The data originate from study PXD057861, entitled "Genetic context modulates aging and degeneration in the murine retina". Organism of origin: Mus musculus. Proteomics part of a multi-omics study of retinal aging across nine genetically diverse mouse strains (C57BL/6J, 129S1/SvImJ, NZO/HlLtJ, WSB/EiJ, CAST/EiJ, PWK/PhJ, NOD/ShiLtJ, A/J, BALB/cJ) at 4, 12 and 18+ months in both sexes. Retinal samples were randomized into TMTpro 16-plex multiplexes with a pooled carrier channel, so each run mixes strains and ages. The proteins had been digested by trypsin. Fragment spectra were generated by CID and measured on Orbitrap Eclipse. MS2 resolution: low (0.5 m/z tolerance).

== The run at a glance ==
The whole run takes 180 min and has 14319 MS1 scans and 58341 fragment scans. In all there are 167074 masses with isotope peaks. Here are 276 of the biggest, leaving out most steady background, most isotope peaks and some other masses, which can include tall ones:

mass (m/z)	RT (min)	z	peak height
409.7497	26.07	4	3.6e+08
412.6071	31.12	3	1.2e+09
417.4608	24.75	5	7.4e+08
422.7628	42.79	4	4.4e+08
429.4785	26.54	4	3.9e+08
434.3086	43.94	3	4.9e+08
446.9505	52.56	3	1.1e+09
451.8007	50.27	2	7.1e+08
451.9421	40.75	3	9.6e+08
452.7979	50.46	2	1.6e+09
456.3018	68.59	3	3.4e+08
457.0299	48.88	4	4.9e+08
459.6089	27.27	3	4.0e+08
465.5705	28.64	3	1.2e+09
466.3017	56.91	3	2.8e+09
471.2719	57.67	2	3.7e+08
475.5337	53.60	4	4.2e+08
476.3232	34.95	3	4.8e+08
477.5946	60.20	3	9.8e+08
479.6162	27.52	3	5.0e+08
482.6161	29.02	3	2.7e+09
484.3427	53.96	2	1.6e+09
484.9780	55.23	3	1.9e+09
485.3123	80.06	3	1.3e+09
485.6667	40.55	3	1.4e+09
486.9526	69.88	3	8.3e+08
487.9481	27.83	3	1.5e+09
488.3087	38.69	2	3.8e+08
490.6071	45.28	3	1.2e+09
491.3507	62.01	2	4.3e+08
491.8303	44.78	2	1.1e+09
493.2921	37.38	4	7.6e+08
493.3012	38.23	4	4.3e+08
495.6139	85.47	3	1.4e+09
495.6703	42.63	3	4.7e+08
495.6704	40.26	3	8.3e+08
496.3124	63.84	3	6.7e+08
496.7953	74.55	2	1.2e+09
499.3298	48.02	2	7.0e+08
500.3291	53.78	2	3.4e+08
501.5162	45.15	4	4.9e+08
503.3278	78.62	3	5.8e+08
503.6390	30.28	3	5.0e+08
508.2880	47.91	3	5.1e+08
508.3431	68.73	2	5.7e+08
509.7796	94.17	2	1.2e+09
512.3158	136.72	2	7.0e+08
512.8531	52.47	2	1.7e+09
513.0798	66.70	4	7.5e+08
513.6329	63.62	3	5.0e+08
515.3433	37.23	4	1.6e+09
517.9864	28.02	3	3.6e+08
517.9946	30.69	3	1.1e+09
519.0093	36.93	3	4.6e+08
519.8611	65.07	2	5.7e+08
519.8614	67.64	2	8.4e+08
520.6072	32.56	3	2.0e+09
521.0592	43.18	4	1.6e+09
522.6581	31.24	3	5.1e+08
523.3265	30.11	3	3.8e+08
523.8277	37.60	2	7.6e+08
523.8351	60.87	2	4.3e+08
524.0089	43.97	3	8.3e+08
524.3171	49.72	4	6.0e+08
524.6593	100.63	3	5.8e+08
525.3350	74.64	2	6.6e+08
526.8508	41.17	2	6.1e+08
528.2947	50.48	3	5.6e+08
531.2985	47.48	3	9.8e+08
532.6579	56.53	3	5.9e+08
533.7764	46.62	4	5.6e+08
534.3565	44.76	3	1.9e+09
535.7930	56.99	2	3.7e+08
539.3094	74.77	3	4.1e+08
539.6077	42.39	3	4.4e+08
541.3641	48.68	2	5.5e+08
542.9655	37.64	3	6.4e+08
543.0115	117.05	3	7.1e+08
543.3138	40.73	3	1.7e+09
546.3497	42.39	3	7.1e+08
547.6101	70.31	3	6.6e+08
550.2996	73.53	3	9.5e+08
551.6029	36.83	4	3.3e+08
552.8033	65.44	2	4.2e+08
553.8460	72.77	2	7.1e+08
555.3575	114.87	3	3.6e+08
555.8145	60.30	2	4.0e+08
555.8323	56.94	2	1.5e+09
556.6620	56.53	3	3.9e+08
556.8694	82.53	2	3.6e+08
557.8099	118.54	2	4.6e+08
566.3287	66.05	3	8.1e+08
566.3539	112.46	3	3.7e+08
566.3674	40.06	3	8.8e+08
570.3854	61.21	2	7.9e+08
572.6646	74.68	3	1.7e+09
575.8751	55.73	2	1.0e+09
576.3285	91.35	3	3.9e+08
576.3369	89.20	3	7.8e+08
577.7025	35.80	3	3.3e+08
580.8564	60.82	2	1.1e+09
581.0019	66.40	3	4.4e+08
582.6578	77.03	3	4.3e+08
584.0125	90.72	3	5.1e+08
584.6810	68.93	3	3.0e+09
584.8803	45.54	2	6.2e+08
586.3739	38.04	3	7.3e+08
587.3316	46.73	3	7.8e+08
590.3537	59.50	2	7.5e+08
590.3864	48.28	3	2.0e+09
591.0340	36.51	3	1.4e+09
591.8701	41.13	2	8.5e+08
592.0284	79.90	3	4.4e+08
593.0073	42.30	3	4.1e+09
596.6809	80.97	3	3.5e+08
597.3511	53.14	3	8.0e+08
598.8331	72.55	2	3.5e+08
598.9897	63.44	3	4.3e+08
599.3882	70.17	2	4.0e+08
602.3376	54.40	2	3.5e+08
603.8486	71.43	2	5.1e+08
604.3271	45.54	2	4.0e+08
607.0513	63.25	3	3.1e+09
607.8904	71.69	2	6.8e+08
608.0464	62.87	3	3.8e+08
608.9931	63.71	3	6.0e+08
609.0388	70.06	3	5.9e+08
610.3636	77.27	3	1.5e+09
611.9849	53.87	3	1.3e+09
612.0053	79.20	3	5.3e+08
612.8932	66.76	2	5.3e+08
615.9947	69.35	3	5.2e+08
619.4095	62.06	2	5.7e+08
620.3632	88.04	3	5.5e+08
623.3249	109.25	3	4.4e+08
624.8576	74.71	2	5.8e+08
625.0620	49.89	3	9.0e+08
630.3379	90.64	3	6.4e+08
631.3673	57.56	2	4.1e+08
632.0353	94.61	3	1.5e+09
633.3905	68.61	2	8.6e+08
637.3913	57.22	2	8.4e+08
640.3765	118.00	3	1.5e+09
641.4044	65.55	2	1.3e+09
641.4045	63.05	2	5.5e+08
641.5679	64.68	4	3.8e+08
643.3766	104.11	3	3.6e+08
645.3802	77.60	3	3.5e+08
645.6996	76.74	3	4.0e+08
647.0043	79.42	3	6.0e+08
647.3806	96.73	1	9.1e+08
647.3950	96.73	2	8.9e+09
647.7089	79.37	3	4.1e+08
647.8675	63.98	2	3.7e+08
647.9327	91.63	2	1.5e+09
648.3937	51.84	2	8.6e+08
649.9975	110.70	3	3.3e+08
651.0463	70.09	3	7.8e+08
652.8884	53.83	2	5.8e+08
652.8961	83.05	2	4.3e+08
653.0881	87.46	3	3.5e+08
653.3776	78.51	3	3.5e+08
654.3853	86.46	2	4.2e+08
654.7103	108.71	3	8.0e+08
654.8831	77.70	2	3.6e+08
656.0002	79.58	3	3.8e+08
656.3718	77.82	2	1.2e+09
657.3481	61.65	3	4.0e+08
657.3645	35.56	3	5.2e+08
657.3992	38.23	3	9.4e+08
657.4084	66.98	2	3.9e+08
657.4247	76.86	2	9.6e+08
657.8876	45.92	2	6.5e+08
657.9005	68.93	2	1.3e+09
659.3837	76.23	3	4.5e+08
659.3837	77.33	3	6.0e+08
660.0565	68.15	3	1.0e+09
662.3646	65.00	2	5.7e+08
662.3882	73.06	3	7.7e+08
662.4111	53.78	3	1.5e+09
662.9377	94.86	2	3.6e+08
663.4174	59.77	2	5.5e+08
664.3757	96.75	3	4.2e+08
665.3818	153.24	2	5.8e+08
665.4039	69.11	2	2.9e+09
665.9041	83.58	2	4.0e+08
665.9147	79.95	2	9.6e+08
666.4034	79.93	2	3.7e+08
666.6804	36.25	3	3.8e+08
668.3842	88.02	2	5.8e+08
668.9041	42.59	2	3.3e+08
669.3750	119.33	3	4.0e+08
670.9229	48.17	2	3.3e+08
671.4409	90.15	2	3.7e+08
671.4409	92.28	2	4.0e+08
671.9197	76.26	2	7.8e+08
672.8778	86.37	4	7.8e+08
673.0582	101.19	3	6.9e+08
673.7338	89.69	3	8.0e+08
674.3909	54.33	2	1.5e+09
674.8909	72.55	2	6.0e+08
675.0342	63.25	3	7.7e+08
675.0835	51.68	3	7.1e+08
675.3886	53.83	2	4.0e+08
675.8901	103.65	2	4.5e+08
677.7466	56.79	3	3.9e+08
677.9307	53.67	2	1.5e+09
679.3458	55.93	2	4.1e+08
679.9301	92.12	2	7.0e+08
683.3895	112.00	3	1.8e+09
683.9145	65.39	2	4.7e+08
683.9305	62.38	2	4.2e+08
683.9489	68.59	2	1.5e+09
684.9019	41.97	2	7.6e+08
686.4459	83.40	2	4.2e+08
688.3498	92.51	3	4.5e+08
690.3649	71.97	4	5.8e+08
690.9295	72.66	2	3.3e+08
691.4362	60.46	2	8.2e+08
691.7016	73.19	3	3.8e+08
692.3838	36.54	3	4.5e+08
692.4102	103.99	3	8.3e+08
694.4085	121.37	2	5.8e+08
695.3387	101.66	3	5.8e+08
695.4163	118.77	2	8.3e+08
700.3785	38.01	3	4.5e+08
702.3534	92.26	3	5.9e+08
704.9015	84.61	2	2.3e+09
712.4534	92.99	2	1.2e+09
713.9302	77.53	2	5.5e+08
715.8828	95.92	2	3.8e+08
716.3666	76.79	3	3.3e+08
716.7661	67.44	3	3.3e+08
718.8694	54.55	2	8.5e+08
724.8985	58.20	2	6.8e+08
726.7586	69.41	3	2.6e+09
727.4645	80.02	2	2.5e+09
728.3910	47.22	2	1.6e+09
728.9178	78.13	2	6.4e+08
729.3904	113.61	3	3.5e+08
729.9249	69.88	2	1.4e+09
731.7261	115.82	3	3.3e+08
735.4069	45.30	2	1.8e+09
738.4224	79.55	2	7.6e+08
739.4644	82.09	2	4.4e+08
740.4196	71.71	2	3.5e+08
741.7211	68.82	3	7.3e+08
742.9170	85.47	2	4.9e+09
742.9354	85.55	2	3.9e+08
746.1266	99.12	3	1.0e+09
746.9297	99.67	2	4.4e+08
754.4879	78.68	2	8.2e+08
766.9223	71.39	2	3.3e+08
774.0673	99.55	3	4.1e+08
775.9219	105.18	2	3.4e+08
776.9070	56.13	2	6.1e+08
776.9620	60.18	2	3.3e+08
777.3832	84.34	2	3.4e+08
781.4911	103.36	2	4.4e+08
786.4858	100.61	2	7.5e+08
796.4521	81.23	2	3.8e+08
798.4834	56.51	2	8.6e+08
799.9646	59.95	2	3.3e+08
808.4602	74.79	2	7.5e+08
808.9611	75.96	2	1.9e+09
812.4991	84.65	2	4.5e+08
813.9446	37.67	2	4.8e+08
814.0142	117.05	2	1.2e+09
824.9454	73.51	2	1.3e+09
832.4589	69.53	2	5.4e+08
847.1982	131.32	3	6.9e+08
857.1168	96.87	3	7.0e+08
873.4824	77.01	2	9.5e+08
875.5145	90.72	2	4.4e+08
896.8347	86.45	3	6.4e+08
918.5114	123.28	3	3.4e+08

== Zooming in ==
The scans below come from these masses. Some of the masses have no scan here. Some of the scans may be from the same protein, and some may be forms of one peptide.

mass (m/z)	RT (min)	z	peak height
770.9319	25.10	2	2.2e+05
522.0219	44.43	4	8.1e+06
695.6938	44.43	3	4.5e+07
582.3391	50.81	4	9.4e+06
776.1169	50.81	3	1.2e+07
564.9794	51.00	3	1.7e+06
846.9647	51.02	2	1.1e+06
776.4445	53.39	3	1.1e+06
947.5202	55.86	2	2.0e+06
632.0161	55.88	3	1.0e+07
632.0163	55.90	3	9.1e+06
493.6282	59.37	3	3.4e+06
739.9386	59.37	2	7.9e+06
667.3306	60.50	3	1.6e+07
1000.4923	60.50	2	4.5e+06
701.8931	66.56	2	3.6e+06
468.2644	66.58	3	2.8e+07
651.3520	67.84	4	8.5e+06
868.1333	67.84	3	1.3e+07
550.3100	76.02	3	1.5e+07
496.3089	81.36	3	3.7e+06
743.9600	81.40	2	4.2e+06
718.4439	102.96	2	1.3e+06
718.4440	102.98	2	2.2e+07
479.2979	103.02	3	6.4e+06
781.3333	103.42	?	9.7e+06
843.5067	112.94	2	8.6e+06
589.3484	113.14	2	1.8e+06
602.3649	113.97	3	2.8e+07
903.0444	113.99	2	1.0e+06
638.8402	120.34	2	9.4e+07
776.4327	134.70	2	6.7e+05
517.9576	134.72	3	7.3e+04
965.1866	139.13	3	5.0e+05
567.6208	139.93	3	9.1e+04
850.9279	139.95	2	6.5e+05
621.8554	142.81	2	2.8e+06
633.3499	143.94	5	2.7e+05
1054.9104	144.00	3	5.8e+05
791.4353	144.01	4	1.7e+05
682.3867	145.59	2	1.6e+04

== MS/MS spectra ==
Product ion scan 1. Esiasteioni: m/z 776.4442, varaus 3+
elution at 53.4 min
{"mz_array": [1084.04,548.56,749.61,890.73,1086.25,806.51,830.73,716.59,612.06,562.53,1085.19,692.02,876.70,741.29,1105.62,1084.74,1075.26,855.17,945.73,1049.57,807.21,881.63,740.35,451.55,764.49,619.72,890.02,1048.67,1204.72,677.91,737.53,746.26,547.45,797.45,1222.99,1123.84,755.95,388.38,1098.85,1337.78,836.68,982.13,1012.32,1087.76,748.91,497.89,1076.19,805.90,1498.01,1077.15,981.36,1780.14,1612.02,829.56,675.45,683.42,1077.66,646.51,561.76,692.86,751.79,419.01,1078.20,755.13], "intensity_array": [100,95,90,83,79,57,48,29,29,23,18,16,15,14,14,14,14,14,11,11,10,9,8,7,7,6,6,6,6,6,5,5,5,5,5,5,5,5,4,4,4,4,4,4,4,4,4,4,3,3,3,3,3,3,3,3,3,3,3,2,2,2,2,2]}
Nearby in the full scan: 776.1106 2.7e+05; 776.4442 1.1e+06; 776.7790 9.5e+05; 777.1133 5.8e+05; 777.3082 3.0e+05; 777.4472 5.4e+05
Annotated peaks: [(451.55, "y_1"), (548.56, "y_2"), (619.72, "y_3"), (716.59, "y_4"), (830.73, "y_6"), (945.73, "y_7"), (1105.62, "y_8"), (1204.72, "y_9"), (836.68, "b_2"), (419.01, "b_2^2"), (1123.84, "b_5"), (562.53, "b_5^2"), (1222.99, "b_6"), (612.06, "b_6^2"), (692.02, "b_7^2"), (1498.01, "b_8"), (749.61, "b_8^2"), (1612.02, "b_10"), (806.51, "b_10^2"), (855.17, "b_11^2"), (1780.14, "b_12"), (890.73, "b_12^2"), (876.70, "b_3-NH3"), (741.29, "b_8-NH3^2"), (881.63, "b_12-H2O^2")]
Match: [TMTpro]-K[TMTpro]VGTEVC[Carbamidomethyl]N[Deamidated]GGPAPK[TMTpro], 0.99
Source protein: Rod cGMP-specific 3',5'-cyclic phosphodiesterase subunit beta (Pde6b, P23440)

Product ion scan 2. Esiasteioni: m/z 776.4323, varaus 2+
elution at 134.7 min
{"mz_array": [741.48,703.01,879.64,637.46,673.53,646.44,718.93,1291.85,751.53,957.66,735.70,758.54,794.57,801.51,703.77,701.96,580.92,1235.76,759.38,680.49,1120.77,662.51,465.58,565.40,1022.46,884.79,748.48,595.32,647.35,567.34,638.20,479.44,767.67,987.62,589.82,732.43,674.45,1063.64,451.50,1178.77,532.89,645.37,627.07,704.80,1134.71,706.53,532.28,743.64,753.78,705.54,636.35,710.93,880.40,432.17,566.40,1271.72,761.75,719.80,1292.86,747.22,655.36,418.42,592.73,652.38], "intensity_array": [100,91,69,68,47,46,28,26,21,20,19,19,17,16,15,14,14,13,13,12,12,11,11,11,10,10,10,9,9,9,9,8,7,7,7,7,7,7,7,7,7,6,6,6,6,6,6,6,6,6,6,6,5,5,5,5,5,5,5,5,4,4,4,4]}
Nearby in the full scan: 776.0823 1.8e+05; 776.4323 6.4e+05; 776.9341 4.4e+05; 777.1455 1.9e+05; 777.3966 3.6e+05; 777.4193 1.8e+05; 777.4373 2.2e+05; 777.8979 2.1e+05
Annotated peaks: [(673.53, "y_6"), (801.51, "y_7"), (987.62, "y_9"), (1134.71, "y_10"), (418.42, "b_1"), (565.40, "b_2"), (652.38, "b_3"), (751.53, "b_4"), (879.64, "b_5"), (1178.77, "b_8"), (1291.85, "b_9"), (655.36, "y_6-H2O"), (767.67, "precursor-H2O^2"), (566.40, "b_2 isotope"), (674.45, "y_6 isotope"), (1292.86, "b_9 isotope")]
Match: [TMTpro]-LFSVQPDSLLE, 0.98
Source protein: Rod cGMP-specific 3',5'-cyclic phosphodiesterase subunit beta (Pde6b, P23440)

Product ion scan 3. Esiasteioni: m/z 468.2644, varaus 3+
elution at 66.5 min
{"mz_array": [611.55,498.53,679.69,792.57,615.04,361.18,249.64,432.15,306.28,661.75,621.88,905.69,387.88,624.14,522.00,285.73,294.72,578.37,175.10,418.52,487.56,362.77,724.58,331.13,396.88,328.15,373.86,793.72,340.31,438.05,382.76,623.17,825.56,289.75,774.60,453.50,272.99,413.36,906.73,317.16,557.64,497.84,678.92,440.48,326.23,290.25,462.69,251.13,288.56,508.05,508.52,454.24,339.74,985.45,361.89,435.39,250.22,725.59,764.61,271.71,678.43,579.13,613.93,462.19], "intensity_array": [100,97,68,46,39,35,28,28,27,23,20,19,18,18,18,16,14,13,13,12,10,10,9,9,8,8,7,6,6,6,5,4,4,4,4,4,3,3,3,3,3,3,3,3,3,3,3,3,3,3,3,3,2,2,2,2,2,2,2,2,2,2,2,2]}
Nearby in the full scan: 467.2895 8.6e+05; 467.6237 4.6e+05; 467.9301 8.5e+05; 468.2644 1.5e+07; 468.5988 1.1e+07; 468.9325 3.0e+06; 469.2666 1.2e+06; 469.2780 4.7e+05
Annotated peaks: [(175.10, "y_1"), (290.25, "y_2"), (361.18, "y_3"), (498.53, "y_4"), (249.64, "y_4^2"), (611.55, "y_5"), (306.28, "y_5^2"), (724.58, "y_6"), (362.77, "y_6^2"), (825.56, "y_7"), (413.36, "y_7^2"), (418.52, "b_1"), (578.37, "b_2"), (679.69, "b_3"), (792.57, "b_4"), (396.88, "b_4^2"), (905.69, "b_5"), (453.50, "b_5^2"), (522.00, "b_6^2"), (557.64, "b_7^2"), (615.04, "b_8^2"), (774.60, "b_4-H2O"), (387.88, "b_4-H2O^2"), (725.59, "y_6 isotope"), (793.72, "b_4 isotope"), (906.73, "b_5 isotope")]
Match: [TMTpro]-LC[Carbamidomethyl]TILHADR, 0.99
Source protein: Rod cGMP-specific 3',5'-cyclic phosphodiesterase subunit beta (Pde6b, P23440)

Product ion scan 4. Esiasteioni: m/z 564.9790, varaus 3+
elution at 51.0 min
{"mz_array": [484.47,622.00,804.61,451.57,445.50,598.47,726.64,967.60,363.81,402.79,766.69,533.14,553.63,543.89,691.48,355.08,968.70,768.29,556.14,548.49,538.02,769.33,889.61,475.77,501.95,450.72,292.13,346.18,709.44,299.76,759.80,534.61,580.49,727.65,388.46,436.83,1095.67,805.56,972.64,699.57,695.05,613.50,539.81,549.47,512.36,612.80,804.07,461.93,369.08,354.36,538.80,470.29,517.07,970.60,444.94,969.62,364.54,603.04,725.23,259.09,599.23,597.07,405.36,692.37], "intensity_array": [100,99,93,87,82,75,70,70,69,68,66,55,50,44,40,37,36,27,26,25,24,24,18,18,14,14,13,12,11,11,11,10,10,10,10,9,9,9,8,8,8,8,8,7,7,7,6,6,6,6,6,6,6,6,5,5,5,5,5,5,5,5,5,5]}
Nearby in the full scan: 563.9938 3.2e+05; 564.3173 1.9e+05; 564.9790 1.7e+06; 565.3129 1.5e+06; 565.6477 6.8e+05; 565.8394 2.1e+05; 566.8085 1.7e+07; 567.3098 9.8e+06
Annotated peaks: [(451.57, "y_1"), (598.47, "y_2"), (299.76, "y_2^2"), (726.64, "y_3"), (363.81, "y_3^2"), (889.61, "y_4"), (445.50, "y_4^2"), (501.95, "y_5^2"), (691.48, "b_4"), (346.18, "b_4^2"), (804.61, "b_5"), (402.79, "b_5^2"), (967.60, "b_6"), (484.47, "b_6^2"), (1095.67, "b_7"), (548.49, "b_7^2"), (622.00, "b_8^2"), (580.49, "y_2-H2O"), (709.44, "y_3-NH3"), (692.37, "b_4 isotope"), (727.65, "y_3 isotope"), (805.56, "b_5 isotope"), (968.70, "b_6 isotope")]
Match: [TMTpro]-GTNNLYQM[Oxidation]K[TMTpro], 0.99
Source protein: Rod cGMP-specific 3',5'-cyclic phosphodiesterase subunit beta (Pde6b, P23440) (or a close relative)

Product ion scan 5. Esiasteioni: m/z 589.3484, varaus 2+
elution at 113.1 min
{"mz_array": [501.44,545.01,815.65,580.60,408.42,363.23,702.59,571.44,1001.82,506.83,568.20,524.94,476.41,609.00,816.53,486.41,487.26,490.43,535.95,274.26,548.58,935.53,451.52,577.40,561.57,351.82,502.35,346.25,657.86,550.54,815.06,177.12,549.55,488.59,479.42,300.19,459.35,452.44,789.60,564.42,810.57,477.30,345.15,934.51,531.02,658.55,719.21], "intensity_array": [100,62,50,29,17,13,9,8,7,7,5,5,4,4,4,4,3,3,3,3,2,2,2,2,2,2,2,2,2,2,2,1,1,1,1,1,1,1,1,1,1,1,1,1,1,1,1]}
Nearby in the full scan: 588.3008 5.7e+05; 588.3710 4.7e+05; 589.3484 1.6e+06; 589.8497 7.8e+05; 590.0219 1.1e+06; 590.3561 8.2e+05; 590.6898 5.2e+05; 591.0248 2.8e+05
Annotated peaks: [(363.23, "y_3"), (476.41, "y_4"), (490.43, "b_2"), (702.59, "b_4"), (815.65, "b_5"), (1001.82, "b_6"), (561.57, "a_3"), (571.44, "b_3-H2O or y_5-H2O"), (580.60, "precursor-H2O^2"), (477.30, "y_4 isotope")]
Match: [TMTpro]-GQVLLWSA, 0.99
Source protein: Rod cGMP-specific 3',5'-cyclic phosphodiesterase subunit beta (Pde6b, P23440)

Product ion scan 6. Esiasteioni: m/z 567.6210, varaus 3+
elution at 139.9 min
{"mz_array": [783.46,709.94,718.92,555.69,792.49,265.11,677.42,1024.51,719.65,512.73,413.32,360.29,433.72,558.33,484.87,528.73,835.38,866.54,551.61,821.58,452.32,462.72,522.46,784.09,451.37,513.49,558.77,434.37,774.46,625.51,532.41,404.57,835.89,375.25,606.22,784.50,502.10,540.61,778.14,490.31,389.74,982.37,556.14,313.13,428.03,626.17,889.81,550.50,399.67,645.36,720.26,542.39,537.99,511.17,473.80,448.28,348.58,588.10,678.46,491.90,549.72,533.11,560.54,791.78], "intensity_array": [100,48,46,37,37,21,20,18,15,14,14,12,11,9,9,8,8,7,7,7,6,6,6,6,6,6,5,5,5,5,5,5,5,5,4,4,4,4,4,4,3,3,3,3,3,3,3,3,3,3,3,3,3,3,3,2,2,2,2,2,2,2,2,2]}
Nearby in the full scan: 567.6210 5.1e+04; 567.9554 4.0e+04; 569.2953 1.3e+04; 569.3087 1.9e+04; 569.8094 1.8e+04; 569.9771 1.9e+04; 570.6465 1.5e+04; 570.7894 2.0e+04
Annotated peaks: [(265.11, "y_2"), (451.37, "y_4"), (677.42, "y_6"), (835.38, "y_8"), (982.37, "y_9"), (360.29, "b_3^2"), (866.54, "b_4"), (433.72, "b_4^2"), (1024.51, "b_6"), (512.73, "b_6^2"), (718.92, "b_10^2"), (792.49, "b_11^2"), (709.94, "b_10-H2O^2"), (783.46, "b_11-H2O^2"), (678.46, "y_6 isotope")]
Match: [TMTpro]-DIWFGTPEGEFV, 0.90
Source protein: Malate dehydrogenase, cytoplasmic (Mdh1, P14152)

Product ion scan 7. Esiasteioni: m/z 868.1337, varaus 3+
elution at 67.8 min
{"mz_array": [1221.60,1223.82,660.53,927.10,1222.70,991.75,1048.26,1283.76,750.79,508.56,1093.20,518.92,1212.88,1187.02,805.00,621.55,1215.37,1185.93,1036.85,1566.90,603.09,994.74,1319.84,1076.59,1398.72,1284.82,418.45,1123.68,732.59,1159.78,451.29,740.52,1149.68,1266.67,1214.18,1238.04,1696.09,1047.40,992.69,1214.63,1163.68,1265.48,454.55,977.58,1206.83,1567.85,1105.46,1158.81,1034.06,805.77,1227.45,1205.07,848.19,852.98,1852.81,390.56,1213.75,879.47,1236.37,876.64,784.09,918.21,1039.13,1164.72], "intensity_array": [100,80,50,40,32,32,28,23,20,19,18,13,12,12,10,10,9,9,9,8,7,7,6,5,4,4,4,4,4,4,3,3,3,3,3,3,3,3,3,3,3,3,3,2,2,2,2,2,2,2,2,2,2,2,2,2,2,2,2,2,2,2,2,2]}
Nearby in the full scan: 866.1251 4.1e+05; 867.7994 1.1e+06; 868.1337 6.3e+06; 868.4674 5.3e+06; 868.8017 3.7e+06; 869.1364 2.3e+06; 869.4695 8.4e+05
Annotated peaks: [(508.56, "y_2"), (621.55, "y_3"), (750.79, "y_4"), (994.74, "y_6"), (1123.68, "y_7"), (1283.76, "y_8"), (1398.72, "y_9"), (1566.90, "y_11"), (1696.09, "y_12"), (1093.20, "y_14^2"), (418.45, "b_1"), (454.55, "b_3^2"), (1036.85, "b_4"), (518.92, "b_4^2"), (603.09, "b_6^2"), (1319.84, "b_7"), (660.53, "b_7^2"), (740.52, "b_8^2"), (805.00, "b_9^2"), (927.10, "b_11^2"), (991.75, "b_12^2"), (1048.26, "b_13^2"), (1076.59, "b_14^2"), (732.59, "y_4-H2O"), (977.58, "y_6-NH3"), (1266.67, "y_8-NH3"), (1187.02, "b_6-H2O"), (1284.82, "y_8 isotope"), (1567.85, "y_11 isotope")]
Match: [TMTpro]-LGK[TMTpro]EPADC[Carbamidomethyl]EEDELGK[TMTpro], 0.99
Source protein: Rod cGMP-specific 3',5'-cyclic phosphodiesterase subunit beta (Pde6b, P23440)

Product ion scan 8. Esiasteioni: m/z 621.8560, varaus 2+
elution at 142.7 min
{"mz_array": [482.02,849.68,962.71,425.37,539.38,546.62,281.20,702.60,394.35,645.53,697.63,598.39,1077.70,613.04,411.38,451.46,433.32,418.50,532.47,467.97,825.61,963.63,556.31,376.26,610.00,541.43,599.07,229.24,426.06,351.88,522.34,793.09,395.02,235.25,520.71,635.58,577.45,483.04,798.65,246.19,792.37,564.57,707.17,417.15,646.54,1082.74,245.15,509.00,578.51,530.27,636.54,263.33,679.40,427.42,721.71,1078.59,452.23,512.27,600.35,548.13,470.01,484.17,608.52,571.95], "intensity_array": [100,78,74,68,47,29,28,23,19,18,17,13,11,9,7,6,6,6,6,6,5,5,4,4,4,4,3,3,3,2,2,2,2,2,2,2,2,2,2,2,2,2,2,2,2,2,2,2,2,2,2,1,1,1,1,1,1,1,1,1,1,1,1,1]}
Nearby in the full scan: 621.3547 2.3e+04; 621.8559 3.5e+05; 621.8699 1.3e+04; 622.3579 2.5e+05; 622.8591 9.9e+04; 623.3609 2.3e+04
Annotated peaks: [(281.20, "y_2"), (394.35, "y_3"), (541.43, "y_4"), (598.39, "y_5"), (697.63, "y_6"), (825.61, "y_7"), (418.50, "b_1"), (546.62, "b_2"), (645.53, "b_3"), (702.60, "b_4"), (849.68, "b_5"), (962.71, "b_6"), (1077.70, "b_7"), (376.26, "y_3-H2O"), (613.04, "precursor-H2O^2"), (646.54, "b_3 isotope"), (963.63, "b_6 isotope"), (1078.59, "b_7 isotope")]
Match: [TMTpro]-LQVGFIDF, 0.99
Source protein: Rod cGMP-specific 3',5'-cyclic phosphodiesterase subunit beta (Pde6b, P23440) (or a close relative)

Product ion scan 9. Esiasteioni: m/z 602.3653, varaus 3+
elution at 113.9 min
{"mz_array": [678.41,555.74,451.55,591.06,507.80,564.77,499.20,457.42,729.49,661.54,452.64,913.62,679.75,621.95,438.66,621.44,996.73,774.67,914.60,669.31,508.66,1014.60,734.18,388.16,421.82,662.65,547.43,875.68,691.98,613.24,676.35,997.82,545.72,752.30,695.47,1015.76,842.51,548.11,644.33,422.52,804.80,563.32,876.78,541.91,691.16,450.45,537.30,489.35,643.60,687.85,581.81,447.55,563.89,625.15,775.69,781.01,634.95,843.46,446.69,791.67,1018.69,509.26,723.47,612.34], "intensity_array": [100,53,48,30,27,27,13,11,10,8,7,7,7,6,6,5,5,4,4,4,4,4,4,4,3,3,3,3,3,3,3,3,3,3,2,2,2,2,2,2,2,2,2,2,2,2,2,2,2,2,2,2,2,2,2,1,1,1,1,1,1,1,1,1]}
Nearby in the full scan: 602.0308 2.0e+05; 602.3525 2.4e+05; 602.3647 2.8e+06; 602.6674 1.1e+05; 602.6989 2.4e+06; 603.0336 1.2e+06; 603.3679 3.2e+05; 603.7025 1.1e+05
Annotated peaks: [(451.55, "y_1"), (695.47, "b_3"), (842.51, "b_4"), (913.62, "b_5"), (457.42, "b_5^2"), (1014.60, "b_6"), (507.80, "b_6^2"), (661.54, "y_3-NH3"), (499.20, "b_6-H2O^2"), (555.74, "y_7^2 or b_7-H2O^2"), (564.77, "b_7^2 or y_2"), (452.64, "y_1 isotope"), (662.65, "y_3-NH3 isotope"), (843.46, "b_4 isotope"), (914.60, "b_5 isotope"), (1015.76, "b_6 isotope")]
Match: [TMTpro]-YLNFATLNLK[TMTpro], 0.99
Source protein: Rod cGMP-specific 3',5'-cyclic phosphodiesterase subunit beta (Pde6b, P23440)

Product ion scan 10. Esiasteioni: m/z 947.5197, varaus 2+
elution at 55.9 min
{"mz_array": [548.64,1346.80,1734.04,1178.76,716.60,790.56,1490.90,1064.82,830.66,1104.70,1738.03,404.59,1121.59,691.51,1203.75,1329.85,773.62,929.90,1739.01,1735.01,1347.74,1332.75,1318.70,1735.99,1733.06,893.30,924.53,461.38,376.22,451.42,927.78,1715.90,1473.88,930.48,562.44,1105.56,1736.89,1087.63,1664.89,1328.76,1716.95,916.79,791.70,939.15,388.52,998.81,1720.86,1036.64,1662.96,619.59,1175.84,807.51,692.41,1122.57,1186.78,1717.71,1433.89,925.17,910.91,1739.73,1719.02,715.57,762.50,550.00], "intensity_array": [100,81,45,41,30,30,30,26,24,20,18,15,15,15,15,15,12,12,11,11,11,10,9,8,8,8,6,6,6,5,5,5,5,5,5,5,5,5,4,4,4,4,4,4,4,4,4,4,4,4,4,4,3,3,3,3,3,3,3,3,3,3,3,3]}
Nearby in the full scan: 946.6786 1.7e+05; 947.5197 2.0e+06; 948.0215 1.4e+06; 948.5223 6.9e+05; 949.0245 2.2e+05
Compared with scan 1, the neutral mass is about 433.29 Da lighter. Recurring here: that scan's y_1, y_2, y_3, y_4 and y_6. Moved by the same mass: scan 1's b_8 to 1064.82 (b_7 here), b_10 to 1178.76 (b_9 here), b_12 to 1346.80 (b_11 here).
Annotated peaks: [(451.42, "y_1"), (548.64, "y_2"), (619.59, "y_3"), (716.60, "y_4"), (773.62, "y_5"), (830.66, "y_6"), (1104.70, "y_8"), (1203.75, "y_9"), (1332.75, "y_10"), (1433.89, "y_11"), (1490.90, "y_12"), (404.59, "b_1"), (461.38, "b_2"), (562.44, "b_3"), (691.51, "b_4"), (790.56, "b_5"), (1064.82, "b_7"), (1121.59, "b_8"), (1178.76, "b_9"), (1346.80, "b_11"), (1087.63, "y_8-NH3"), (1186.78, "y_9-NH3"), (1473.88, "y_12-NH3"), (1328.76, "b_11-H2O"), (1329.85, "b_11-NH3"), (762.50, "a_5"), (1036.64, "a_7"), (692.41, "b_4 isotope"), (791.70, "b_5 isotope"), (1105.56, "y_8 isotope"), (1122.57, "b_8 isotope"), (1347.74, "b_11 isotope")]
Match: [TMTpro]-VGTEVC[Carbamidomethyl]NGGPAPK[TMTpro], 0.99
Source protein: Rod cGMP-specific 3',5'-cyclic phosphodiesterase subunit beta (Pde6b, P23440)

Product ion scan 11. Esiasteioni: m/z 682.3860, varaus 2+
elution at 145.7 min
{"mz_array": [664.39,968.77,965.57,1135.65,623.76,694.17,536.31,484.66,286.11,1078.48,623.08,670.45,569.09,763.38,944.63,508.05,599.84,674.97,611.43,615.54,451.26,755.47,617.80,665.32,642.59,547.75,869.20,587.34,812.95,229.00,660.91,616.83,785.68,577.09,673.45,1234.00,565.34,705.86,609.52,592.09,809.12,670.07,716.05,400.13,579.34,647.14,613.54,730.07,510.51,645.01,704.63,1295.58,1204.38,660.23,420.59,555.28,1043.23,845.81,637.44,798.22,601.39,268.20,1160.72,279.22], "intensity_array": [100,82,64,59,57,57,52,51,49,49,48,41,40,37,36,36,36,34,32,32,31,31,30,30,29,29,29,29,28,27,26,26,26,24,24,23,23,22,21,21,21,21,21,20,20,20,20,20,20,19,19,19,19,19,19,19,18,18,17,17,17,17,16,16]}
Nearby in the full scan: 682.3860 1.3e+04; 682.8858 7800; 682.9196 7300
Annotated peaks: [(229.00, "y_2"), (286.11, "y_3"), (555.28, "y_6"), (965.57, "b_6"), (1078.48, "b_7"), (1135.65, "b_8"), (268.20, "y_3-H2O"), (660.23, "b_3-H2O"), (673.45, "precursor-H2O^2")]
Match: [TMTpro]-ELMMGVLGPL, 0.55
Source protein: Microtubule-actin cross-linking factor 1, isoforms 1/2/3/4 (Macf1, Q9QXZ0), if the peptide is right

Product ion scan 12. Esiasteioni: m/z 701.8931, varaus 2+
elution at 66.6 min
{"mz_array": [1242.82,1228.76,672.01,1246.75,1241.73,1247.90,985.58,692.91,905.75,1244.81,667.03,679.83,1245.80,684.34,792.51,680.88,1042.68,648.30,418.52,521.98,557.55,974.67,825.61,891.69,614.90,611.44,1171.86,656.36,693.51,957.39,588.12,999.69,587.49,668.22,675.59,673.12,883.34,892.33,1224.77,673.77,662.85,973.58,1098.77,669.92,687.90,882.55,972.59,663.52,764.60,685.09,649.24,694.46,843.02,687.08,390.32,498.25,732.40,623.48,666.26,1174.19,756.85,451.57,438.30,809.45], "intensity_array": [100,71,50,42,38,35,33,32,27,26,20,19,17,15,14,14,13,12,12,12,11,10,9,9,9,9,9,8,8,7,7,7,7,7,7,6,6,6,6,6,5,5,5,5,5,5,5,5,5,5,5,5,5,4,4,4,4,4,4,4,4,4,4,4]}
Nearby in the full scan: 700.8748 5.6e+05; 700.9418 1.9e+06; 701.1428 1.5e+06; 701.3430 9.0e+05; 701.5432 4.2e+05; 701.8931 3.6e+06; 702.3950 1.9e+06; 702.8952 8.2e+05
Same neutral mass as scan 3, in a different charge state and at about the same time. Recurring here: that scan's b_4, b_5, b_6^2, b_7^2, b_8^2, y_4, y_5 and y_7.
Annotated peaks: [(498.25, "y_4"), (611.44, "y_5"), (825.61, "y_7"), (985.58, "y_8"), (418.52, "b_1"), (792.51, "b_4"), (905.75, "b_5"), (1042.68, "b_6"), (521.98, "b_6^2"), (557.55, "b_7^2"), (1228.76, "b_8"), (614.90, "b_8^2"), (390.32, "a_1"), (764.60, "a_4"), (692.91, "precursor-H2O^2")]
Match: [TMTpro]-LC[Carbamidomethyl]TILHADR, 0.99
Source protein: Rod cGMP-specific 3',5'-cyclic phosphodiesterase subunit beta (Pde6b, P23440)

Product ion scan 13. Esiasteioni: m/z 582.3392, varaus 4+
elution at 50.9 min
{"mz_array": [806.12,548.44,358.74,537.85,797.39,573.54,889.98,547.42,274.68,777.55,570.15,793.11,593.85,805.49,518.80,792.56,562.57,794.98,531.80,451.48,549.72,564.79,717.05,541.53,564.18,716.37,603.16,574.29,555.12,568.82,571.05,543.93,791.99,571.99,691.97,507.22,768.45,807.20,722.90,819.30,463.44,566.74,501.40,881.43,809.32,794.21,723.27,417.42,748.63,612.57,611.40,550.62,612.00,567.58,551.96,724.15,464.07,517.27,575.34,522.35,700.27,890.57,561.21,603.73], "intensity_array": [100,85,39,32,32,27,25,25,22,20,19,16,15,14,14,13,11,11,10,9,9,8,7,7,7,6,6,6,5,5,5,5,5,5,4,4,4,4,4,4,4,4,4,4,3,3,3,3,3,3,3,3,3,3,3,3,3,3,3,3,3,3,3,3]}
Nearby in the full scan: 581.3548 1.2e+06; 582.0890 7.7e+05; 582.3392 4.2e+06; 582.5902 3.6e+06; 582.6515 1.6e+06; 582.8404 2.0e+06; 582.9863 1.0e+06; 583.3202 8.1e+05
Compared with scan 1, this peptide measures about 0.98 Da lighter. Shared peaks include that scan's b_5^2, b_10^2, y_1, y_2 and y_4.
Annotated peaks: [(451.48, "y_1"), (548.44, "y_2"), (274.68, "y_2^2"), (716.37, "y_4"), (358.74, "y_4^2"), (562.57, "b_5^2"), (777.55, "b_9^2"), (806.12, "b_10^2"), (889.98, "b_12^2"), (797.39, "b_10-H2O^2 or b_10-NH3^2")]
Match: [TMTpro]-K[TMTpro]VGTEVC[Carbamidomethyl]NGGPAPK[TMTpro], 0.99
Source protein: Rod cGMP-specific 3',5'-cyclic phosphodiesterase subunit beta (Pde6b, P23440)

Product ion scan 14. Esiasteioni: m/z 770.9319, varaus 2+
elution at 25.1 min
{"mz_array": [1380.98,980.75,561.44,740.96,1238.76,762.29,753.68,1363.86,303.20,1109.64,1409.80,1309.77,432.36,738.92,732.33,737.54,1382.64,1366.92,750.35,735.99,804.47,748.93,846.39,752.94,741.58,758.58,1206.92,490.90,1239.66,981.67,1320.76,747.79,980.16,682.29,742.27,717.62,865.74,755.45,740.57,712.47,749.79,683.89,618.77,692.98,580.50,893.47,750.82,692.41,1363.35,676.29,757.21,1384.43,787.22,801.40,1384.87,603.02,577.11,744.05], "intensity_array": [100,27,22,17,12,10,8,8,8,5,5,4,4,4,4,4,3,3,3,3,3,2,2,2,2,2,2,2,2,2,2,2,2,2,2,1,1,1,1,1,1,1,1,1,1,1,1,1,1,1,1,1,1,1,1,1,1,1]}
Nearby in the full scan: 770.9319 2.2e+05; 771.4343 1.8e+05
Annotated peaks: [(303.20, "y_2"), (432.36, "y_3"), (561.44, "y_4"), (804.47, "y_6"), (737.54, "b_1"), (980.75, "b_3"), (1109.64, "b_4"), (1238.76, "b_5"), (1366.92, "b_6"), (762.29, "precursor-H2O^2"), (981.67, "b_3 isotope"), (1239.66, "b_5 isotope")]
Match: [TMTpro]-K[TMTpro]QDEEQR, 0.99
Source protein: Calreticulin (Calr, P14211)

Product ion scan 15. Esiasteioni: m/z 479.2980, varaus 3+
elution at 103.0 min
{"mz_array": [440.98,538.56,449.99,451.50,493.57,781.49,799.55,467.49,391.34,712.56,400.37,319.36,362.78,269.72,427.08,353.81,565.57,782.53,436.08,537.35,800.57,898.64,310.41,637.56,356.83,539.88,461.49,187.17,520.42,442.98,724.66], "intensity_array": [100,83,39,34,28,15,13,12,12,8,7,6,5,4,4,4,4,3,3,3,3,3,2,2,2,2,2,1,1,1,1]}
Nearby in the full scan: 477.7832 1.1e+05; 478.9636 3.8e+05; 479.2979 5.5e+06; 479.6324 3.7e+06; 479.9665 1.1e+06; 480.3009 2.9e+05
Annotated peaks: [(451.50, "y_1"), (538.56, "y_2"), (269.72, "y_2^2"), (637.56, "y_3"), (319.36, "y_3^2"), (724.66, "y_4"), (362.78, "y_4^2"), (565.57, "b_2"), (712.56, "b_3"), (799.55, "b_4"), (400.37, "b_4^2"), (898.64, "b_5"), (449.99, "b_5^2"), (493.57, "b_6^2"), (353.81, "y_4-H2O^2"), (781.49, "b_4-H2O"), (391.34, "b_4-H2O^2"), (440.98, "b_5-H2O^2"), (782.53, "b_4-H2O isotope"), (800.57, "b_4 isotope")]
Match: [TMTpro]-FLFSVSK[TMTpro], 0.99
Source protein: Rod cGMP-specific 3',5'-cyclic phosphodiesterase subunit beta (Pde6b, P23440)

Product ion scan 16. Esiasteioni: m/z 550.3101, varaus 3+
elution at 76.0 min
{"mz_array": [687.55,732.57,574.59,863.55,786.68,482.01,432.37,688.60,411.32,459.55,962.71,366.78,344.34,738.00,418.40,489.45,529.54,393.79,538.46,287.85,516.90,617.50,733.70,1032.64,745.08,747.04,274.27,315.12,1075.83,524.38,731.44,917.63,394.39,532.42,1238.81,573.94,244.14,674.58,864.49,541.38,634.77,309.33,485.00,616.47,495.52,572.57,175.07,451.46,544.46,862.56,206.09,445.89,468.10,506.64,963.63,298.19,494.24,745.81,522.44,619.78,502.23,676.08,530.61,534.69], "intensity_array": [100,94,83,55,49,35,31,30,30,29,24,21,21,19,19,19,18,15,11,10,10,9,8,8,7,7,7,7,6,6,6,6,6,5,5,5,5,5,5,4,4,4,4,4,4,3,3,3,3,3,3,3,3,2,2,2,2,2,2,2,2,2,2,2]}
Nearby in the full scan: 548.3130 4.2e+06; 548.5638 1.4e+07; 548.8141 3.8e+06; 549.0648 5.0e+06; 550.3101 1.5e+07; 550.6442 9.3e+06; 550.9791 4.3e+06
Annotated peaks: [(274.27, "y_2"), (411.32, "y_3"), (574.59, "y_4"), (287.85, "y_4^2"), (687.55, "y_5"), (344.34, "y_5^2"), (786.68, "y_6"), (393.79, "y_6^2"), (917.63, "y_7"), (459.55, "y_7^2"), (1032.64, "y_8"), (516.90, "y_8^2"), (616.47, "y_10^2"), (418.40, "b_1"), (489.45, "b_2"), (617.50, "b_3"), (732.57, "b_4"), (366.78, "b_4^2"), (863.55, "b_5"), (432.37, "b_5^2"), (962.71, "b_6"), (482.01, "b_6^2"), (1075.83, "b_7"), (538.46, "b_7^2"), (1238.81, "b_8"), (738.00, "b_10^2"), (529.54, "b_7-H2O^2"), (733.70, "b_4 isotope"), (864.49, "b_5 isotope"), (963.63, "b_6 isotope")]
Match: [TMTpro]-IAQDMVLYHVR, 0.99
Source protein: Rod cGMP-specific 3',5'-cyclic phosphodiesterase subunit beta (Pde6b, P23440)

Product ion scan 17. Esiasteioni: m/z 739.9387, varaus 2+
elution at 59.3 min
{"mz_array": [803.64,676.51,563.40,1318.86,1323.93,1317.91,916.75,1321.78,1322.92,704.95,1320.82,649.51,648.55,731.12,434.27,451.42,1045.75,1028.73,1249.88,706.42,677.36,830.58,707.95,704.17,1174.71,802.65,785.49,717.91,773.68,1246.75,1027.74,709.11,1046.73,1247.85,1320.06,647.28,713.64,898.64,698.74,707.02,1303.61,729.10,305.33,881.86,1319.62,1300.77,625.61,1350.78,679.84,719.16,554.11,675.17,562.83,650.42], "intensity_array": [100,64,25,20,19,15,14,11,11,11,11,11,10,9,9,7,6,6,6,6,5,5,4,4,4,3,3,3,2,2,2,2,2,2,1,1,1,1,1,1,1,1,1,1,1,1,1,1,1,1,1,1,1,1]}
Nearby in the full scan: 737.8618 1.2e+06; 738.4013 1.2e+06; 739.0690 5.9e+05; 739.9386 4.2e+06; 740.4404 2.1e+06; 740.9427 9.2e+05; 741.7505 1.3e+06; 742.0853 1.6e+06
Annotated peaks: [(451.42, "y_1"), (649.51, "y_3"), (706.42, "y_4"), (803.64, "y_5"), (916.75, "y_6"), (1045.75, "y_7"), (434.27, "b_1"), (563.40, "b_2"), (676.51, "b_3"), (773.68, "b_4"), (830.58, "b_5"), (785.49, "y_5-H2O"), (1027.74, "y_7-H2O"), (648.55, "a_3"), (802.65, "a_5"), (731.12, "precursor-H2O^2"), (650.42, "y_3 isotope"), (677.36, "b_3 isotope"), (1046.73, "y_7 isotope")]
Match: [TMTpro]-EELPGPTK[TMTpro], 0.99
Source protein: Rod cGMP-specific 3',5'-cyclic phosphodiesterase subunit beta (Pde6b, P23440)

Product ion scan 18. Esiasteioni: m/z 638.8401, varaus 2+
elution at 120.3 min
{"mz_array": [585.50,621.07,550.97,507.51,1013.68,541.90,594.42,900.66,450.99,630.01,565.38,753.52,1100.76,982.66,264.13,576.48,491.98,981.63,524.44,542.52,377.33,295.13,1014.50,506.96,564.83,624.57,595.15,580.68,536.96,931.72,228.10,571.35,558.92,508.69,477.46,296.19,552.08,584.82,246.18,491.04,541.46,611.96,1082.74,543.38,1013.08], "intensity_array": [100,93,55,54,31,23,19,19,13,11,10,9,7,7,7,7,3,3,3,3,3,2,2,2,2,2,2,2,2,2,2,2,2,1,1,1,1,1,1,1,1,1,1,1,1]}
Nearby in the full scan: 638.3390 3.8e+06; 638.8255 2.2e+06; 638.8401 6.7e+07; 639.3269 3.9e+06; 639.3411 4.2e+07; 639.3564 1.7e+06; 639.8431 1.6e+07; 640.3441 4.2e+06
Annotated peaks: [(264.13, "y_3"), (377.33, "y_4"), (524.44, "y_5"), (477.46, "b_2"), (624.57, "b_3"), (753.52, "b_4"), (900.66, "b_5"), (1013.68, "b_6"), (1100.76, "b_7"), (1082.74, "b_7-H2O"), (630.01, "precursor-H2O^2"), (1014.50, "b_6 isotope")]
Match: [TMTpro]-TAFEFLSSA, 0.90
Source protein: Malate dehydrogenase, cytoplasmic (Mdh1, P14152)

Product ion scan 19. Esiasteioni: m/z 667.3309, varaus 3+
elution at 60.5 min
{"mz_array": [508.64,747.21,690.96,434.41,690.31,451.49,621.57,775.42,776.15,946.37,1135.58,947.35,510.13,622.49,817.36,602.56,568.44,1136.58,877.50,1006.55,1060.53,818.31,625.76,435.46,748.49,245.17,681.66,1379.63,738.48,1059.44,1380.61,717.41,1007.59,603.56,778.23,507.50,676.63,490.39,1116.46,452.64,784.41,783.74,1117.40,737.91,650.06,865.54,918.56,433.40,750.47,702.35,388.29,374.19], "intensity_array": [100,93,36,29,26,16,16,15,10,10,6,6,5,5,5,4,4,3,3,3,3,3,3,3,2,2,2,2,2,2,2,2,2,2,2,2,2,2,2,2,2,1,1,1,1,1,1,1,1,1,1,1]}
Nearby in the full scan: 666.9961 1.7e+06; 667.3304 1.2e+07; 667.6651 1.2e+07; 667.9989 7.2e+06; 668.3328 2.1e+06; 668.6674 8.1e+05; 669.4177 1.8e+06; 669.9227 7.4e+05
Relative to scan 7, this peptide measures about 602.41 Da lighter. Recurring here: that scan's y_2 and y_3. Moved by the same mass, divided by the ion's charge: that scan's b_4 to 434.41 (b_1 here), b_11^2 to 625.76 (b_8^2 here), b_12^2 to 690.31 (b_9^2 here), b_13^2 to 747.21 (b_10^2 here), b_14^2 to 775.42 (b_11^2 here).
Annotated peaks: [(451.49, "y_1"), (508.64, "y_2"), (621.57, "y_3"), (434.41, "b_1"), (602.56, "b_3"), (877.50, "b_5"), (1006.55, "b_6"), (1135.58, "b_7"), (568.44, "b_7^2"), (625.76, "b_8^2"), (1379.63, "b_9"), (690.31, "b_9^2"), (747.21, "b_10^2"), (775.42, "b_11^2"), (435.46, "b_1 isotope"), (452.64, "y_1 isotope"), (622.49, "y_3 isotope"), (1007.59, "b_6 isotope"), (1136.58, "b_7 isotope"), (1380.61, "b_9 isotope")]
Match: [TMTpro]-EPADC[Carbamidomethyl]EEDELGK[TMTpro], 0.99
Source protein: Rod cGMP-specific 3',5'-cyclic phosphodiesterase subunit beta (Pde6b, P23440)

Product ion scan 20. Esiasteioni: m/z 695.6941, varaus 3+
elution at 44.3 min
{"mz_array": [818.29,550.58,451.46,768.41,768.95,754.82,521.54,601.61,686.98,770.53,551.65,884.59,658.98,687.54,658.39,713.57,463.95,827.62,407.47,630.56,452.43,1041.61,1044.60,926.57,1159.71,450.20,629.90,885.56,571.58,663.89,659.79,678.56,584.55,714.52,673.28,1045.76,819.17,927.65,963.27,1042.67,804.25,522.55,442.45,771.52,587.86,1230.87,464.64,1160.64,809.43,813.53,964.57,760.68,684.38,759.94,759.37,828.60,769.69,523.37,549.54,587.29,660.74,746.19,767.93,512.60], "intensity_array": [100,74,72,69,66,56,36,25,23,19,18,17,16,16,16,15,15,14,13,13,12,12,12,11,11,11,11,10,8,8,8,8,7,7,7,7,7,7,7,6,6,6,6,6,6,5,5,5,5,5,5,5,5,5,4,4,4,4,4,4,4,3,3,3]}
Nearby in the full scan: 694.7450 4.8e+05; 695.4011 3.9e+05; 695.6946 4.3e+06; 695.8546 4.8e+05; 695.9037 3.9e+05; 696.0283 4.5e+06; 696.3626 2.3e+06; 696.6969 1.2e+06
Annotated peaks: [(451.46, "y_1"), (550.58, "y_2"), (713.57, "y_3"), (770.53, "y_4"), (827.62, "y_5"), (884.59, "y_6"), (1044.60, "y_7"), (1159.71, "y_8"), (442.45, "b_1"), (813.53, "b_4"), (407.47, "b_4^2"), (926.57, "b_5"), (463.95, "b_5^2"), (1041.61, "b_6"), (521.54, "b_6^2"), (601.61, "b_7^2"), (629.90, "b_8^2"), (658.39, "b_9^2"), (686.98, "b_10^2"), (768.41, "b_11^2"), (818.29, "b_12^2"), (452.43, "y_1 isotope"), (551.65, "y_2 isotope"), (714.52, "y_3 isotope"), (771.52, "y_4 isotope"), (828.60, "y_5 isotope"), (885.56, "y_6 isotope"), (927.65, "b_5 isotope"), (1042.67, "b_6 isotope"), (1045.76, "y_7 isotope"), (1160.64, "y_8 isotope")]
Match: [TMTpro]-HEQNIDC[Carbamidomethyl]GGGYVK[TMTpro], 0.99
Source protein: Calreticulin (Calr, P14211)

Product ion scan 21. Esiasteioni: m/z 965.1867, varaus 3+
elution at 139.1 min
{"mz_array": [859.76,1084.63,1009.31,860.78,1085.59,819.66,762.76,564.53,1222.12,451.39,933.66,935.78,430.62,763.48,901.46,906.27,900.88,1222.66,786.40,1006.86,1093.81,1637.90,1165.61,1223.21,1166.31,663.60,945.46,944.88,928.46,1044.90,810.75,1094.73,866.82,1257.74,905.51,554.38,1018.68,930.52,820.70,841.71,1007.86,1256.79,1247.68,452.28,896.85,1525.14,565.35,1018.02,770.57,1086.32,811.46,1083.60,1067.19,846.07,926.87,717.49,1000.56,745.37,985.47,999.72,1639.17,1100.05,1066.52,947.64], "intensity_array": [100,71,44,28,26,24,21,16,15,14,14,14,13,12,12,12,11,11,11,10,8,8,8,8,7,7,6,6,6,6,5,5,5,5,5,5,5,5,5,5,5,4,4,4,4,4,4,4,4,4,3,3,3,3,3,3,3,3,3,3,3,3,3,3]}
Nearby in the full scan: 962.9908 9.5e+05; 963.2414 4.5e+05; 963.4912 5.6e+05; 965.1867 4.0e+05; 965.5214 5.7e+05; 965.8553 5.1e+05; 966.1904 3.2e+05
Annotated peaks: [(451.39, "y_1"), (564.53, "y_2"), (663.60, "y_3"), (762.76, "y_4"), (859.76, "y_5"), (430.62, "y_5^2"), (1006.86, "y_6"), (1093.81, "y_7"), (1256.79, "y_8"), (928.46, "b_6"), (985.47, "b_7"), (1084.63, "b_8"), (1637.90, "b_13"), (819.66, "b_13^2"), (900.88, "b_14^2"), (1018.02, "b_16^2"), (1222.12, "b_20^2"), (841.71, "y_5-H2O"), (935.78, "b_15-H2O^2"), (1009.31, "b_16-H2O^2"), (452.28, "y_1 isotope"), (565.35, "y_2 isotope"), (860.78, "y_5 isotope"), (1007.86, "y_6 isotope"), (1085.59, "b_8 isotope"), (1094.73, "y_7 isotope")]
Match: [TMTpro]-SDGNSYGVPDDLLYSFPVVIK[TMTpro], 0.99
Source protein: Malate dehydrogenase, cytoplasmic (Mdh1, P14152)

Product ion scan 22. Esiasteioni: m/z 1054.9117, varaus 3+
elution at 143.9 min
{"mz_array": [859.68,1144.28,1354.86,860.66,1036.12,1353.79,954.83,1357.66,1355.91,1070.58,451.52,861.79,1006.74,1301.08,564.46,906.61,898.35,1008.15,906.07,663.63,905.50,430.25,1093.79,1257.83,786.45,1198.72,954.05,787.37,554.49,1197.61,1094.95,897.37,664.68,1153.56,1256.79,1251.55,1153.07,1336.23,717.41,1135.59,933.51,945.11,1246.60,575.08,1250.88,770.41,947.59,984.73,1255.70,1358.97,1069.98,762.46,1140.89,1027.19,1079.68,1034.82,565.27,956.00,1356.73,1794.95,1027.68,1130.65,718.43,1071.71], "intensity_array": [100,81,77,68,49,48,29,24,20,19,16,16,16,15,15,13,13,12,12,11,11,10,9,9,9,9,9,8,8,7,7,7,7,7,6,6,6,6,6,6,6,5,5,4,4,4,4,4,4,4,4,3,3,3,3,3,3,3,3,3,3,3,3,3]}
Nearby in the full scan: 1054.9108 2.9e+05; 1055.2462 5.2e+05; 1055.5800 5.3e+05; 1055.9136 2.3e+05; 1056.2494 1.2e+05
Against scan 21, this peptide measures about 269.17 Da heavier. The peaks in common include that scan's y_1, y_2, y_3, y_5, y_5^2, y_6, y_7 and y_8. Moved by the same mass, divided by the ion's charge: scan 21's b_6 to 1197.61 (b_9 here), b_8 to 1353.79 (b_11 here), b_13^2 to 954.05 (b_16^2 here).
Annotated peaks: [(451.52, "y_1"), (564.46, "y_2"), (663.63, "y_3"), (859.68, "y_5"), (430.25, "y_5^2"), (1006.74, "y_6"), (1093.79, "y_7"), (1256.79, "y_8"), (905.50, "y_13^2"), (947.59, "b_7"), (1197.61, "b_9"), (1353.79, "b_11"), (954.05, "b_16^2"), (1250.88, "b_21^2"), (945.11, "b_16-H2O^2"), (565.27, "y_2 isotope"), (860.66, "y_5 isotope"), (1094.95, "y_7 isotope")]
Match: [TMTpro]-GVISDGNSYGVPDDLLYSFPVVIK[TMTpro], 0.99
Source protein: Malate dehydrogenase, cytoplasmic (Mdh1, P14152)

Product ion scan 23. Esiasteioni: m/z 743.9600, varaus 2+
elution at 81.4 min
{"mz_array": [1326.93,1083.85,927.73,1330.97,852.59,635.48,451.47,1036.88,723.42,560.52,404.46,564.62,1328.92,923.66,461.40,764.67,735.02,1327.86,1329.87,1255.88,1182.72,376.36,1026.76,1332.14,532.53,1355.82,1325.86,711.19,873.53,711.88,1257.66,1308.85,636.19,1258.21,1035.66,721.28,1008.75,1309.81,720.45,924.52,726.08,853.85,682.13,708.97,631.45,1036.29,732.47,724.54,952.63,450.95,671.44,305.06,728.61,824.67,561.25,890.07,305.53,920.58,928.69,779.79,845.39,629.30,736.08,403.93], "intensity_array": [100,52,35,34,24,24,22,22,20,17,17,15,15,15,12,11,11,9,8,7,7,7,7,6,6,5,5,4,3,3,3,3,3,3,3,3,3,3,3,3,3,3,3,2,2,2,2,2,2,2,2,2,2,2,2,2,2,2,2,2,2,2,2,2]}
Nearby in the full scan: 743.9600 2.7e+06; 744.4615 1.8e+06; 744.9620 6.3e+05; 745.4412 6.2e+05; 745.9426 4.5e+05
Annotated peaks: [(451.47, "y_1"), (564.62, "y_2"), (635.48, "y_3"), (764.67, "y_4"), (927.73, "y_5"), (1026.76, "y_6"), (1083.85, "y_7"), (404.46, "b_1"), (461.40, "b_2"), (560.52, "b_3"), (852.59, "b_5"), (923.66, "b_6"), (1036.88, "b_7"), (376.36, "a_1"), (532.53, "a_3"), (824.67, "a_5"), (735.02, "precursor-H2O^2"), (924.52, "b_6 isotope"), (928.69, "y_5 isotope")]
Match: [TMTpro]-VGVYEALK[TMTpro], 0.99
Source protein: Malate dehydrogenase, cytoplasmic (Mdh1, P14152)

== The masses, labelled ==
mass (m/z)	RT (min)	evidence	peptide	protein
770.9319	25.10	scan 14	[TMTpro]-K[TMTpro]QDEEQR	Calr
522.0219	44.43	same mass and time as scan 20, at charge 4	[TMTpro]-HEQNIDC[Carbamidomethyl]GGGYVK[TMTpro]	Calr
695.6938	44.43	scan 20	[TMTpro]-HEQNIDC[Carbamidomethyl]GGGYVK[TMTpro]	Calr
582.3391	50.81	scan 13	[TMTpro]-K[TMTpro]VGTEVC[Carbamidomethyl]NGGPAPK[TMTpro]	Pde6b
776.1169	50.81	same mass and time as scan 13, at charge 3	[TMTpro]-K[TMTpro]VGTEVC[Carbamidomethyl]NGGPAPK[TMTpro]	Pde6b
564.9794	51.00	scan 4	[TMTpro]-GTNNLYQM[Oxidation]K[TMTpro]	Pde6b (or a close relative)
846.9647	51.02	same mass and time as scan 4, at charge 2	[TMTpro]-GTNNLYQM[Oxidation]K[TMTpro]	Pde6b (or a close relative)
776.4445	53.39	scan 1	[TMTpro]-K[TMTpro]VGTEVC[Carbamidomethyl]N[Deamidated]GGPAPK[TMTpro]	Pde6b
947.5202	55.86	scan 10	[TMTpro]-VGTEVC[Carbamidomethyl]NGGPAPK[TMTpro]	Pde6b
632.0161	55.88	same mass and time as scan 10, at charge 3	[TMTpro]-VGTEVC[Carbamidomethyl]NGGPAPK[TMTpro]	Pde6b
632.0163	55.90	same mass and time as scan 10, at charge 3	[TMTpro]-VGTEVC[Carbamidomethyl]NGGPAPK[TMTpro]	Pde6b
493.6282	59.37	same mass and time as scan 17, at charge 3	[TMTpro]-EELPGPTK[TMTpro]	Pde6b
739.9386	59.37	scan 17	[TMTpro]-EELPGPTK[TMTpro]	Pde6b
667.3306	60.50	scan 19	[TMTpro]-EPADC[Carbamidomethyl]EEDELGK[TMTpro]	Pde6b
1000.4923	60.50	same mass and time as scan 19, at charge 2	[TMTpro]-EPADC[Carbamidomethyl]EEDELGK[TMTpro]	Pde6b
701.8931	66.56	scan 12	[TMTpro]-LC[Carbamidomethyl]TILHADR	Pde6b
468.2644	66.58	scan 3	[TMTpro]-LC[Carbamidomethyl]TILHADR	Pde6b
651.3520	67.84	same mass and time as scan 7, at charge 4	[TMTpro]-LGK[TMTpro]EPADC[Carbamidomethyl]EEDELGK[TMTpro]	Pde6b
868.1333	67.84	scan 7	[TMTpro]-LGK[TMTpro]EPADC[Carbamidomethyl]EEDELGK[TMTpro]	Pde6b
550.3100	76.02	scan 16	[TMTpro]-IAQDMVLYHVR	Pde6b
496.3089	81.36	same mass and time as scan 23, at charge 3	[TMTpro]-VGVYEALK[TMTpro]	Mdh1
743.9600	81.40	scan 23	[TMTpro]-VGVYEALK[TMTpro]	Mdh1
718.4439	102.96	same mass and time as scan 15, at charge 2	[TMTpro]-FLFSVSK[TMTpro]	Pde6b
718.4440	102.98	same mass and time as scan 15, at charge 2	[TMTpro]-FLFSVSK[TMTpro]	Pde6b
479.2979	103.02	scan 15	[TMTpro]-FLFSVSK[TMTpro]	Pde6b
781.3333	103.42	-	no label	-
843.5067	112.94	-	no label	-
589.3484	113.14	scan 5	[TMTpro]-GQVLLWSA	Pde6b
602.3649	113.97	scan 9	[TMTpro]-YLNFATLNLK[TMTpro]	Pde6b
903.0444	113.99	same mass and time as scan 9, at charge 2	[TMTpro]-YLNFATLNLK[TMTpro]	Pde6b
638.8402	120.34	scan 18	[TMTpro]-TAFEFLSSA	Mdh1
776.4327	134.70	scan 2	[TMTpro]-LFSVQPDSLLE	Pde6b
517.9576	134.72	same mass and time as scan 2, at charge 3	[TMTpro]-LFSVQPDSLLE	Pde6b
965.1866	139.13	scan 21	[TMTpro]-SDGNSYGVPDDLLYSFPVVIK[TMTpro]	Mdh1
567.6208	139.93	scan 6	[TMTpro]-DIWFGTPEGEFV	Mdh1
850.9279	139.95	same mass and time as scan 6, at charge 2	[TMTpro]-DIWFGTPEGEFV	Mdh1
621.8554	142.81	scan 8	[TMTpro]-LQVGFIDF	Pde6b (or a close relative)
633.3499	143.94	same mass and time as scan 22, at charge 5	[TMTpro]-GVISDGNSYGVPDDLLYSFPVVIK[TMTpro]	Mdh1
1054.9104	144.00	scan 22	[TMTpro]-GVISDGNSYGVPDDLLYSFPVVIK[TMTpro]	Mdh1
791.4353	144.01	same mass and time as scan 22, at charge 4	[TMTpro]-GVISDGNSYGVPDDLLYSFPVVIK[TMTpro]	Mdh1
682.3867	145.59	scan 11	[TMTpro]-ELMMGVLGPL (uncertain)	Macf1, if the peptide is right

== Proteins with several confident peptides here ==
- Scans 1, 2, 3, 4, 5, 7, 8, 9, 10, 12, 13, 15, 16, 17 and 19: 13 peptides of Rod cGMP-specific 3',5'-cyclic phosphodiesterase subunit beta (Pde6b, P23440). These scans cover residues 83-91, 110-120, 212-221, 236-243, 447-457, 473-487, 491-498, 543-549, 603-611, 770-777 and 836-849 of its 856 residues. 2 of the peptides could also come from a close relative.
- Scans 6, 18, 21, 22 and 23: 5 peptides of Malate dehydrogenase, cytoplasmic (Mdh1, P14152). These scans cover residues 207-214, 256-267, 270-293 and 326-334 of its 334 residues.
- Scans 14 and 20: 2 peptides of Calreticulin (Calr, P14211). These scans cover residues 99-111 and 360-366 of its 416 residues.